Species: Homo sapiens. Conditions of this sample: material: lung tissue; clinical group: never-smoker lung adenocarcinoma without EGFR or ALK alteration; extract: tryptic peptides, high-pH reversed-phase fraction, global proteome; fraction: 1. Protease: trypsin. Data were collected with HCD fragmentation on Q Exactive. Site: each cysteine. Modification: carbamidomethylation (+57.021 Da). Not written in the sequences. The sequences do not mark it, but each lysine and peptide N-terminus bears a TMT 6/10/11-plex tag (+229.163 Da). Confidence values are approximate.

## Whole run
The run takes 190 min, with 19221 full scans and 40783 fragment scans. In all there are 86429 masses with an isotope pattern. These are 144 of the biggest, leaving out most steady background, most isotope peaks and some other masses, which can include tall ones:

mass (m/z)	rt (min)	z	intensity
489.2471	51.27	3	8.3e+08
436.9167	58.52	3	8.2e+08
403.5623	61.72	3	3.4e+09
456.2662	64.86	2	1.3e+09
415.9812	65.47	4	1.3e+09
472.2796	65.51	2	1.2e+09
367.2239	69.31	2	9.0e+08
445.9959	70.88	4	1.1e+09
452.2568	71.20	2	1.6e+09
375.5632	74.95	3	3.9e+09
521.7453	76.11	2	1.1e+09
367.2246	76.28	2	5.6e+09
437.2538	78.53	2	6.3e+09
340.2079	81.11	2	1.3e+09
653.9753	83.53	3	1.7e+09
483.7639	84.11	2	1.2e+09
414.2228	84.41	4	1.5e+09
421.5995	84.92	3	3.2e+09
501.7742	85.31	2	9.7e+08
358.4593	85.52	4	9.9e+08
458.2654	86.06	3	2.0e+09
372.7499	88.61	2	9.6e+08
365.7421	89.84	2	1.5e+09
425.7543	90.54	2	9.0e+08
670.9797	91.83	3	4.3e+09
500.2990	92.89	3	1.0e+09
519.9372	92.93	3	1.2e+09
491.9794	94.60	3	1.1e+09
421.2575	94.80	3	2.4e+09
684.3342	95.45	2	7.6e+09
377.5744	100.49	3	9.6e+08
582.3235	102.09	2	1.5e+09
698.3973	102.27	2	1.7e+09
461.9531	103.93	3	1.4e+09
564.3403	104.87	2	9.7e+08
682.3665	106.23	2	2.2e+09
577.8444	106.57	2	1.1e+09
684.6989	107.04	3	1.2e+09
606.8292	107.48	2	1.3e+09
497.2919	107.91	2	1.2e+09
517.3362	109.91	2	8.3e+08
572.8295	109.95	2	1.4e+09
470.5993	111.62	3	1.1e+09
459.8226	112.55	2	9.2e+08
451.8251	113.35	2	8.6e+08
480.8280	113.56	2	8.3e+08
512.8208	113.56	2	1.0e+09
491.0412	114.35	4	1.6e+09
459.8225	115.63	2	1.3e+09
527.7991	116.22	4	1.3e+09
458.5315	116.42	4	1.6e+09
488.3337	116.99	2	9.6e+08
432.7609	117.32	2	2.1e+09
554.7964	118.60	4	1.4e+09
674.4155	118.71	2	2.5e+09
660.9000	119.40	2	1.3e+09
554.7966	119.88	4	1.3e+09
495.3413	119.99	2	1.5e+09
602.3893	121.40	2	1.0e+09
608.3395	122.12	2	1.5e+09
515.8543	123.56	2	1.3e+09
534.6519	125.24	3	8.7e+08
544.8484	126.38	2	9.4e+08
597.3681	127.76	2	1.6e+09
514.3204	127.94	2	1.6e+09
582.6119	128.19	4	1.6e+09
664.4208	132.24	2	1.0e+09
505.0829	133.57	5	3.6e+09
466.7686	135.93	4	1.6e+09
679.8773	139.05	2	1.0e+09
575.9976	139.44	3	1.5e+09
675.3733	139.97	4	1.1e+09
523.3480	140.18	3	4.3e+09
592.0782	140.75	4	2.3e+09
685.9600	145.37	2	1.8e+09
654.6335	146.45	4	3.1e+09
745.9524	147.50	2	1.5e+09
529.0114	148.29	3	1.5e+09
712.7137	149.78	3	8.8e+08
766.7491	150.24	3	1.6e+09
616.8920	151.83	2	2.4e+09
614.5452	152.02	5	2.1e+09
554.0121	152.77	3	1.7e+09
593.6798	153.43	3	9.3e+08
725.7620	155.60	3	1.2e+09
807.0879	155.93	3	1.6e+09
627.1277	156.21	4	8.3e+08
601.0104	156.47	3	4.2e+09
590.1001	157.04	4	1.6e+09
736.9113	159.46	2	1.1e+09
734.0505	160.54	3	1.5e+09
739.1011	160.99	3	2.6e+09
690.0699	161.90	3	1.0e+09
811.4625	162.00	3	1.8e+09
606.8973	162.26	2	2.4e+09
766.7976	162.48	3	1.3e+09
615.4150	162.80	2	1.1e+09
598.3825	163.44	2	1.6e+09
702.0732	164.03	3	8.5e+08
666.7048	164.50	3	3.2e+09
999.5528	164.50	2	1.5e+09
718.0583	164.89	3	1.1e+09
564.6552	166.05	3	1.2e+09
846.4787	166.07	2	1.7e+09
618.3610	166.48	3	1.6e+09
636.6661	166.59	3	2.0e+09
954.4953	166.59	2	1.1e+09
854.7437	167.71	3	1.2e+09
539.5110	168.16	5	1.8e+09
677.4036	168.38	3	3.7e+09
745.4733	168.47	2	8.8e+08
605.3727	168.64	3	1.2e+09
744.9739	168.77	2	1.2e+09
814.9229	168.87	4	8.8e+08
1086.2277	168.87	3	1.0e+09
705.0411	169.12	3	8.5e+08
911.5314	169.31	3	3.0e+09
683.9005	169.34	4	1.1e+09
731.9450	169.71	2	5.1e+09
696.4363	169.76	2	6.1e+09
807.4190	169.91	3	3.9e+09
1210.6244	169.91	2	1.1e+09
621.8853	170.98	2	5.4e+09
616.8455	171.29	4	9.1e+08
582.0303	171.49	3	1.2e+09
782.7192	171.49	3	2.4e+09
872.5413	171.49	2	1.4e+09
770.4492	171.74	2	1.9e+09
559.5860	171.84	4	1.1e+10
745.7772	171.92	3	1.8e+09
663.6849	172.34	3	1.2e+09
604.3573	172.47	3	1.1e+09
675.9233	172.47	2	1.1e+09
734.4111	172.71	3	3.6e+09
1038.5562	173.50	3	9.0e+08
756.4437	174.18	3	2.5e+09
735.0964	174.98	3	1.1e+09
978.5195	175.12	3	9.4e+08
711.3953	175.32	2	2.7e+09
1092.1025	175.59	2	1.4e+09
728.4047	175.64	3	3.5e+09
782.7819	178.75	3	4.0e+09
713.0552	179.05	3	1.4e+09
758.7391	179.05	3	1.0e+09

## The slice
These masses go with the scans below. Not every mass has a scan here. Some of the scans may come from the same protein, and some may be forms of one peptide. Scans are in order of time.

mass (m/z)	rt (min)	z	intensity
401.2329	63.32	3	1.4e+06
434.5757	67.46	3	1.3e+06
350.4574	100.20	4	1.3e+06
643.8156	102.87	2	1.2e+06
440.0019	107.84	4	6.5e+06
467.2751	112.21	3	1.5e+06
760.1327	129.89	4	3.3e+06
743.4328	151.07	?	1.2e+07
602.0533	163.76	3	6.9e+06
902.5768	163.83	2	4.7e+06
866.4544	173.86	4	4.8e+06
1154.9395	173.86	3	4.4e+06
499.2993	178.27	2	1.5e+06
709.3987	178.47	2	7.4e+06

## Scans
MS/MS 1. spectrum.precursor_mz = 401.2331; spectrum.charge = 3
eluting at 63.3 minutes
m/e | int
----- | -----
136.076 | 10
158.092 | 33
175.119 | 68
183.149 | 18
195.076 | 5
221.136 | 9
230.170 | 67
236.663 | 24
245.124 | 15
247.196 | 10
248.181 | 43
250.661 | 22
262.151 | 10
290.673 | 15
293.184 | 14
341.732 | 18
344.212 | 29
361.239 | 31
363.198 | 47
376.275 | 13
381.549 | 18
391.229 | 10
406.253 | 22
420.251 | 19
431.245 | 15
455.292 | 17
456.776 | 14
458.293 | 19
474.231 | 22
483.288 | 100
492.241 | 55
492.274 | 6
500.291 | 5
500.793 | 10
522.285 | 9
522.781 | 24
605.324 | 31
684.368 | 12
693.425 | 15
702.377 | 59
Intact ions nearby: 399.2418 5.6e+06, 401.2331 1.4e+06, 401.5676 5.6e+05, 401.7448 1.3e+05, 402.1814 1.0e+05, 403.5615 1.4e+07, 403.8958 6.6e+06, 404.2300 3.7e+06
Matches:
1. NRPLETSR: 99%
Fragment ions: 158.09: y1-NH3+ | 175.12: y1+ | 230.17: whole tag | 245.12: y2-NH3+ | 250.66: b2++ | 262.15: y2+ | 290.67: b3-NH3++ | 344.21: b1+ | 363.20: y3+ | 420.25: b5++ | 474.23: y4-H2O+ | 483.29: b2-NH3+ | 492.24: y4+ | 605.32: y5+ | 684.37: y6-H2O+ | 693.43: b4-NH3+ | 702.38: y6+

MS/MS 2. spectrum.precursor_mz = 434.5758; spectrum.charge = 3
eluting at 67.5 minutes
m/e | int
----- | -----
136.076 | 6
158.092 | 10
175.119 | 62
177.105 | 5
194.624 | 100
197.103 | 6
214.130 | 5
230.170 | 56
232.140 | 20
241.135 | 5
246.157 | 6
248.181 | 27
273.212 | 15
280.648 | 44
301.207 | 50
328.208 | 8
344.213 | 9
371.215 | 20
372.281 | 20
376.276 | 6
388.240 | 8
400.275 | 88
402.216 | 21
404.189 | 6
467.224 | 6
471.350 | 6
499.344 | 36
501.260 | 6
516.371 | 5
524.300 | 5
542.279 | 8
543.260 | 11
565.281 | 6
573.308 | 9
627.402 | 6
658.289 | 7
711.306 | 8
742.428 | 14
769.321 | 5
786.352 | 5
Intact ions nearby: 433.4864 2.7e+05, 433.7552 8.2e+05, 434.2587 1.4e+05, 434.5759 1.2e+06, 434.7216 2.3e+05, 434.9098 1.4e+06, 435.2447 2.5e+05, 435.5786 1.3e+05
Matches:
1. AVVQDGDGRR: 99%
Fragment ions: 158.09: y1-NH3+ | 175.12: y1+ | 194.62: y3++ | 214.13: internal-GR | 230.17: whole tag | 273.21: a1+ | 280.65: y5++ | 301.21: b1+ | 371.22: y3-NH3+ | 372.28: a2+ | 388.24: y3+ | 400.28: b2+ | 471.35: a3+ | 499.34: b3+ | 501.26: y9++ | 542.28: y5-H2O+ | 543.26: y5-NH3+ | 627.40: b4+ | 658.29: y6-NH3+ | 742.43: b5+ | 786.35: y7-NH3+

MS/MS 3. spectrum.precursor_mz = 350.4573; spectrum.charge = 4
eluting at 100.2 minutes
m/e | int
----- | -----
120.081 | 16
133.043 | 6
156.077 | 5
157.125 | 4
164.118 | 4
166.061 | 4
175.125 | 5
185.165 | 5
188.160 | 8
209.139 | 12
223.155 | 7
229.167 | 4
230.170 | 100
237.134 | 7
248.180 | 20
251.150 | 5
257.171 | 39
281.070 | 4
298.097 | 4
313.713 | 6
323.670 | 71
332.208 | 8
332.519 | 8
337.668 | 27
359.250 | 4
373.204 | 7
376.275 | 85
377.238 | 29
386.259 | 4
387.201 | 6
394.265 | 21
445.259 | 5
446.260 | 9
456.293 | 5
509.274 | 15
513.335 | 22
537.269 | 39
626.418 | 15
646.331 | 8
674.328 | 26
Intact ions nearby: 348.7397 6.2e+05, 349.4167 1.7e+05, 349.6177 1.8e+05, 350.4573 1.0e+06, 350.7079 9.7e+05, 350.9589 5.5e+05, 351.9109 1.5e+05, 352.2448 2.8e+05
Matches:
1. FCHVLHK: 99%
Fragment ions: 120.08: imm(F) | 133.04: imm(C(cam)) | 209.14: internal-HV-CO | 223.16: internal-LH-CO | 230.17: whole tag | 237.13: internal-HV | 251.15: internal-LH | 257.17: y2++ | 298.10: internal-CH | 313.71: y3++ | 337.67: b3++ | 359.25: y1-NH3+ | 376.28: y1+ | 377.24: b1+ | 387.20: b4++ | 509.27: a2+ | 513.34: y2+ | 537.27: b2+ | 626.42: y3+ | 646.33: a3+ | 674.33: b3+

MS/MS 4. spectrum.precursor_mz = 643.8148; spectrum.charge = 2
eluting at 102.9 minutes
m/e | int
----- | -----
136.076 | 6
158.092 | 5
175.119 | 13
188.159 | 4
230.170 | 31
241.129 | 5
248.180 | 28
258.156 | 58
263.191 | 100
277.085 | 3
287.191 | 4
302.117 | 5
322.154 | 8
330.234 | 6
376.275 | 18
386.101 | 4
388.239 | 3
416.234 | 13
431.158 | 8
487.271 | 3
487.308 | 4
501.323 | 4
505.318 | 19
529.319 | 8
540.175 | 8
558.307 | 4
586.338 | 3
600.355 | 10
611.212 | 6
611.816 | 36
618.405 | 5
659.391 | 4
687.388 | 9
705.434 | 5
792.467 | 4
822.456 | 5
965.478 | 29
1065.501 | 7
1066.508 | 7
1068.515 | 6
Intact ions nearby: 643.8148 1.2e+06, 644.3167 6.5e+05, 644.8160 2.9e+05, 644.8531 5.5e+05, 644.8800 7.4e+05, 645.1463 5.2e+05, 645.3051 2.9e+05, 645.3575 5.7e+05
Matches:
1. GELASYDM[Oxidation]R: 99%
Fragment ions: 136.08: imm(Y) | 158.09: y1-NH3+ | 175.12: y1+ | 230.17: whole tag | 258.16: y2-CH4SO+ | 287.19: b1+ | 322.15: y2+ | 388.24: a2+ | 416.23: b2+ | 501.32: a3+ | 529.32: b3+ | 600.36: b4+ | 611.82: precursor-CH4SO++ | 659.39: a5+ | 687.39: b5+ | 965.48: b7+

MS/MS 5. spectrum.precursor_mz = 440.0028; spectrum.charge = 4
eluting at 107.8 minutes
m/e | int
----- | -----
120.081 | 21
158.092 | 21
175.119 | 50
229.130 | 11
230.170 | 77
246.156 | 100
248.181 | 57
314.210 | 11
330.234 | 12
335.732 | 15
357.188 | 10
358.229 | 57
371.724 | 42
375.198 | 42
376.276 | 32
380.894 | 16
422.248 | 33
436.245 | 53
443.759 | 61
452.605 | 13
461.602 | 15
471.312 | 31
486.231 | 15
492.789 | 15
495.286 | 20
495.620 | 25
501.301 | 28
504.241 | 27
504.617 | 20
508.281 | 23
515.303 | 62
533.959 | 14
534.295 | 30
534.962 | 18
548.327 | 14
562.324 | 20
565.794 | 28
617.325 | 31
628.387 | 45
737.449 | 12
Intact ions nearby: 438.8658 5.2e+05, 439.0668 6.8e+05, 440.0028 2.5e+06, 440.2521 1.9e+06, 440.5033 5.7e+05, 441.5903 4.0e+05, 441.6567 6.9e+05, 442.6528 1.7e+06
Matches:
1. QLRDELRLEEAR: 99%
Fragment ions: 158.09: y1-NH3+ | 175.12: y1+ | 229.13: y2-NH3+ | 230.17: whole tag | 246.16: y2+ | 314.21: b3++ | 330.23: a1+ | 357.19: y3-H2O+ | 358.23: b1+ | 371.72: b4++ | 375.20: y3+ | 380.89: b7+++ | 436.25: b5++ | 443.76: y7++ | 461.60: b9+++ | 471.31: b2+ | 486.23: y4-H2O+ | 492.79: b6++ | 504.24: y4+ | 504.62: b10+++ | 508.28: y8++ | 562.32: b7-NH3++ | 565.79: y9++ | 617.33: y5+

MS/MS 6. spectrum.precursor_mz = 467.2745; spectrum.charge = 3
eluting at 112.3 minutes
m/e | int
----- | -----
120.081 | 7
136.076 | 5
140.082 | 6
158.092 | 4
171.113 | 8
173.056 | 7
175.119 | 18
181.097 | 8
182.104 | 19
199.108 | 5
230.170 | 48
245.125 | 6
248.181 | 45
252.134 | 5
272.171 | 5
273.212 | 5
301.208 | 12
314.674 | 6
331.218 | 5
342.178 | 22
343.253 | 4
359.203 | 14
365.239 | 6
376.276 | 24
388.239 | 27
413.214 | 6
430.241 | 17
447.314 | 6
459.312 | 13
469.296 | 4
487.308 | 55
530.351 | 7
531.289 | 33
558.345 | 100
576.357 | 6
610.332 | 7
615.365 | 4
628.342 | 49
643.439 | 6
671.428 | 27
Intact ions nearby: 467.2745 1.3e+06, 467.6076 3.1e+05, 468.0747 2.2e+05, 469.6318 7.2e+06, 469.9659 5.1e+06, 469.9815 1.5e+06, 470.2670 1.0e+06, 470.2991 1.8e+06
Matches:
1. ASVALTPTAPSR: 99%
Fragment ions: 158.09: y1-NH3+ | 171.11: internal-VA | 175.12: y1+ | 181.10: internal-TP-H2O | 199.11: internal-TP | 230.17: whole tag | 245.13: y2-NH3+ | 273.21: a1+ | 301.21: b1+ | 314.67: y6++ | 342.18: y3-NH3+ | 359.20: y3+ | 388.24: b2+ | 413.21: y4-NH3+ | 430.24: y4+ | 459.31: a3+ | 469.30: b3-H2O+ | 487.31: b3+ | 530.35: a4+ | 531.29: y5+ | 558.35: b4+ | 610.33: y6-H2O+ | 628.34: y6+ | 643.44: a5+ | 671.43: b5+

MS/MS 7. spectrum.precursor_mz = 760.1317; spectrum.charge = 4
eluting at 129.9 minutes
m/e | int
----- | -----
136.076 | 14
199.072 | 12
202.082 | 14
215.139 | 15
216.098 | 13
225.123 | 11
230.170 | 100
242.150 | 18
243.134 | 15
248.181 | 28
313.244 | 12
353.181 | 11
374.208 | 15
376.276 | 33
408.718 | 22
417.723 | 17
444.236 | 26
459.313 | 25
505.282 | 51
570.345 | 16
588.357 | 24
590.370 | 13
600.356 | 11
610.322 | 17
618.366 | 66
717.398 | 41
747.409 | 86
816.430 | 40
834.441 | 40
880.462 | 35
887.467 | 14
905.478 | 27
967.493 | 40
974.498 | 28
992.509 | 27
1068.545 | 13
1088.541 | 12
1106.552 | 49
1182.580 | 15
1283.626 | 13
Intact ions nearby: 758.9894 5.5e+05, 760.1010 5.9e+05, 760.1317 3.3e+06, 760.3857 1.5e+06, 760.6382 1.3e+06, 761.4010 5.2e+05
Matches:
1. TSSLESASNIELQTTNTSYEEM[Oxidation]K: 90%
Fragment ions: 136.08: imm(Y) | 202.08: internal-SN | 215.14: internal-LE-CO | 216.10: internal-TN | 225.12: internal-LE-H2O | 230.17: whole tag | 242.15: internal-LQ | 243.13: internal-LE | 376.28: y1+ | 459.31: y2-CH4SO+ | 505.28: b3+ | 588.36: y3-CH4SO+ | 590.37: a4+ | 600.36: b4-H2O+ | 618.37: b4+ | 717.40: y4-CH4SO+ | 747.41: b5+ | 816.43: b6-H2O+ | 834.44: b6+ | 880.46: y5-CH4SO+ | 887.47: b7-H2O+ | 905.48: b7+ | 967.49: y6-CH4SO+ | 974.50: b8-H2O+ | 992.51: b8+ | 1068.55: y7-CH4SO+ | 1088.54: b9-H2O+ | 1106.55: b9+ | 1182.58: y8-CH4SO+ | 1283.63: y9-CH4SO+

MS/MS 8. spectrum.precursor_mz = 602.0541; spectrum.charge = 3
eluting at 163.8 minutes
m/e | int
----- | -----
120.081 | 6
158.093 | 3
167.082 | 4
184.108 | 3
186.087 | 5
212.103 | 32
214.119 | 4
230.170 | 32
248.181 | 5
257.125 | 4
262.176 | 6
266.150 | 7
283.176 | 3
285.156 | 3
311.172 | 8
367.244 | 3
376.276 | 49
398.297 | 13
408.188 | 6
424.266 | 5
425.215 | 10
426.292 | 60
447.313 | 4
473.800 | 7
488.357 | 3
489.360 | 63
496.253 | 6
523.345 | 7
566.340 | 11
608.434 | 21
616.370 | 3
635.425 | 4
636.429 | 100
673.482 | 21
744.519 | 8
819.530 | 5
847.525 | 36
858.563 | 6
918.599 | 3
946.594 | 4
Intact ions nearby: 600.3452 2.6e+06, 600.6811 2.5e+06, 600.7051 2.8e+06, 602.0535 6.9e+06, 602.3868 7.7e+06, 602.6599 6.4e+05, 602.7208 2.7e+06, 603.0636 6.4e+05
Matches:
1. PVPLPNVNAAILK: 99%
Fragment ions: 158.09: internal-NA-CO | 184.11: internal-PN-CO | 186.09: internal-NA | 212.10: internal-PN | 214.12: internal-NV | 230.17: whole tag | 257.13: internal-NAA | 285.16: internal-VNA | 311.17: internal-PNV | 376.28: y1+ | 398.30: a2+ | 425.22: internal-PNVN | 426.29: b2+ | 489.36: y2+ | 496.25: internal-PNVNA | 523.35: b3+ | 608.43: a4+ | 636.43: b4+ | 673.48: y4+ | 744.52: y5+ | 819.53: a6+ | 847.53: b6+ | 858.56: y6+ | 918.60: a7+ | 946.59: b7+

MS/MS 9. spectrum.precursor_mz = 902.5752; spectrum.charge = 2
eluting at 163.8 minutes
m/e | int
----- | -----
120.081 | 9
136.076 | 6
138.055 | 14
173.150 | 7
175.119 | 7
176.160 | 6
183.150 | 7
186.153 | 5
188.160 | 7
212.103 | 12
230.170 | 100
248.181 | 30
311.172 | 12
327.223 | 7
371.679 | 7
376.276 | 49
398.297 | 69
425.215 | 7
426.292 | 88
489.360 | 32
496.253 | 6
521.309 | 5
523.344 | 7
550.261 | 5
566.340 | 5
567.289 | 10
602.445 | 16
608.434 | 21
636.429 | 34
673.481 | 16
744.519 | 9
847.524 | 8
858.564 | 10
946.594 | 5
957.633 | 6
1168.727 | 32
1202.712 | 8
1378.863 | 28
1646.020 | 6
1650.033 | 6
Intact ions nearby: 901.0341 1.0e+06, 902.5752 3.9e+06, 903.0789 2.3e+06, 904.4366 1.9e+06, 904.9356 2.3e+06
Same neutral mass as scan 8, at another charge and at about the same time. Recurring here: scan 8's b4+, b6+, b7+, y1+, y2+, y4+, y5+ and y6+.
Matches:
1. PVPLPNVNAAILK: 99%
Fragment ions: 212.10: internal-PN | 230.17: whole tag | 311.17: internal-PNV | 327.22: b1+ | 376.28: y1+ | 398.30: a2+ | 425.22: internal-PNVN | 426.29: b2+ | 489.36: y2+ | 496.25: internal-PNVNA | 521.31: internal-PLPNV | 523.34: b3+ | 567.29: internal-PNVNAA | 602.45: y3+ | 608.43: a4+ | 636.43: b4+ | 673.48: y4+ | 744.52: y5+ | 847.52: b6+ | 858.56: y6+ | 946.59: b7+ | 957.63: y7+ | 1168.73: y9+ | 1202.71: b10+ | 1378.86: y11+

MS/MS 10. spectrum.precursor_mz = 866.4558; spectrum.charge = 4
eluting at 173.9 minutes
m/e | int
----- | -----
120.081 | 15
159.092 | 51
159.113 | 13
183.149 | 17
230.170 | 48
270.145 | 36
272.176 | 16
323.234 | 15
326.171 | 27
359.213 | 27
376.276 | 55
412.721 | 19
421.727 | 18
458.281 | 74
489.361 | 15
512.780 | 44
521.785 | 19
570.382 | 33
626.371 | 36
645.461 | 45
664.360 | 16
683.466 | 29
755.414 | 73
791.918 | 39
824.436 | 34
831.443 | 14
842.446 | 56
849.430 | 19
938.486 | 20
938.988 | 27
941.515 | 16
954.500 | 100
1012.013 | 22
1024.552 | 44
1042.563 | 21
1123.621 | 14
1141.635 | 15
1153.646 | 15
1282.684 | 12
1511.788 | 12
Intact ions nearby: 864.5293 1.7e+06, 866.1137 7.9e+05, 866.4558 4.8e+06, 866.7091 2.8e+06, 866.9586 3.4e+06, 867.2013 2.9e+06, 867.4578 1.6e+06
Matches:
1. EVPAESVTVWIDPLDATQEYTEDLRK: 99%
Fragment ions: 159.09: imm(W) | 230.17: whole tag | 323.23: y3++ | 326.17: internal-IDP | 359.21: b1+ | 376.28: y1+ | 458.28: b2+ | 626.37: b4+ | 645.46: y3+ | 755.41: b5+ | 791.92: y11++ | 824.44: b6-H2O+ | 842.45: b6+ | 849.43: y12++ | 941.52: b7+ | 954.50: y14++ | 1012.01: y15++ | 1024.55: b8-H2O+ | 1042.56: b8+ | 1123.62: b9-H2O+ | 1141.64: b9+ | 1153.65: y7+ | 1282.68: y8+ | 1511.79: y10+

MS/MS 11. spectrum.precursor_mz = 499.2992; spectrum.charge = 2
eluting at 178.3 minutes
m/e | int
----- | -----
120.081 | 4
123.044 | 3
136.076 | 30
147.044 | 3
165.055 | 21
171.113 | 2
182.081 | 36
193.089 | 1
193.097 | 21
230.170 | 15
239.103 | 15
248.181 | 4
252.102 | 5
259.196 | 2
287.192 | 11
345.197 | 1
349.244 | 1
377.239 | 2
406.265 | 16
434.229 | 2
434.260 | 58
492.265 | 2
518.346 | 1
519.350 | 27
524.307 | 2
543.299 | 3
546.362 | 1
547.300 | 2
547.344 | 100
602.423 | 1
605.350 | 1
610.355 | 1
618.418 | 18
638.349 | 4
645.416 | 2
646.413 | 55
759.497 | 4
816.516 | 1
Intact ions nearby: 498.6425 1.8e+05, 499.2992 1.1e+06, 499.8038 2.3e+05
Matches:
1. GFLVIGY: 98%
Fragment ions: 120.08: imm(F) | 136.08: imm(Y) | 171.11: internal-IG | 182.08: y1+ | 230.17: whole tag | 239.10: y2+ | 259.20: a1+ | 287.19: b1+ | 406.27: a2+ | 434.26: b2+ | 519.35: a3+ | 547.34: b3+ | 618.42: a4+ | 646.41: b4+ | 759.50: b5+ | 816.52: b6+

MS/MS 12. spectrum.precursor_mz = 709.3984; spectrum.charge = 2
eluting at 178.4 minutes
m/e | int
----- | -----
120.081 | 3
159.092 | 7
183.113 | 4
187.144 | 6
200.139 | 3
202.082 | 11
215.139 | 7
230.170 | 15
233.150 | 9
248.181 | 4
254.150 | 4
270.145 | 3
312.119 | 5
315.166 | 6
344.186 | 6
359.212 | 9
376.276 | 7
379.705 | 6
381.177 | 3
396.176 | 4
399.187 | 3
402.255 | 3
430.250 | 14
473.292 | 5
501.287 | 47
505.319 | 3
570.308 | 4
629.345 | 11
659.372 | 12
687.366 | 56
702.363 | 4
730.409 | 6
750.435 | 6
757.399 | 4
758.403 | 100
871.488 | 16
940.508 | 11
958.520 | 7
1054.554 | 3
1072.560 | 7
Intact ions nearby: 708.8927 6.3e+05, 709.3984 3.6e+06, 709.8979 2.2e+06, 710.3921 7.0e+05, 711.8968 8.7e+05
Matches:
1. EAAWAISNLTI: 99%
Fragment ions: 159.09: imm(W) | 202.08: internal-SN | 215.14: y2-H2O+ | 230.17: whole tag | 233.15: y2+ | 315.17: internal-ISN | 359.21: b1+ | 402.26: a2+ | 430.25: b2+ | 473.29: a3+ | 501.29: b3+ | 659.37: a4+ | 687.37: b4+ | 730.41: a5+ | 758.40: b5+ | 871.49: b6+ | 940.51: b7-H2O+ | 958.52: b7+ | 1054.55: b8-H2O+ | 1072.56: b8+

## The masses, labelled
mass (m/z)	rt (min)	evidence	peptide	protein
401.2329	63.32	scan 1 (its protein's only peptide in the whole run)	NRPLETSR	NR1D1 (rests on one peptide)
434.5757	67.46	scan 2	AVVQDGDGRR	EPB41L2
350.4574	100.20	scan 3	FCHVLHK	HIP1R
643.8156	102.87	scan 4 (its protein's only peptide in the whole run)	GELASYDM[Oxidation]R	IDH3B (rests on one peptide)
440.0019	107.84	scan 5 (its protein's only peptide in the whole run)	QLRDELRLEEAR	GATAD2B (rests on one peptide)
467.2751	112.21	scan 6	ASVALTPTAPSR	ITPRID2
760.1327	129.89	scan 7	TSSLESASNIELQTTNTSYEEM[Oxidation]K	LRBA
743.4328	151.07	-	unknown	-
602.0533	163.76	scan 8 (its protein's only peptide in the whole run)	PVPLPNVNAAILK	SKP1 (rests on one peptide)
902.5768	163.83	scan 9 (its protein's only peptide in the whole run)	PVPLPNVNAAILK	SKP1 (rests on one peptide)
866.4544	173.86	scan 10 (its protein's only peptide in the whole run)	EVPAESVTVWIDPLDATQEYTEDLRK	BPNT2 (rests on one peptide)
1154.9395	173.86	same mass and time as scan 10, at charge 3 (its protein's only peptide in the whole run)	EVPAESVTVWIDPLDATQEYTEDLRK	BPNT2 (rests on one peptide)
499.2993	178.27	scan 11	GFLVIGY	LRBA (or a close relative)
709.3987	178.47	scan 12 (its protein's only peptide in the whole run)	EAAWAISNLTI	KPNA3 (or a close relative) (rests on one peptide)

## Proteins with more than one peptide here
- Scans 7 and 11: 2 peptides of Lipopolysaccharide-responsive and beige-like anchor protein (LRBA, P50851). These scans cover residues 524-530 and 998-1020 of its 2863 residues. 1 of the peptides could also come from a close relative.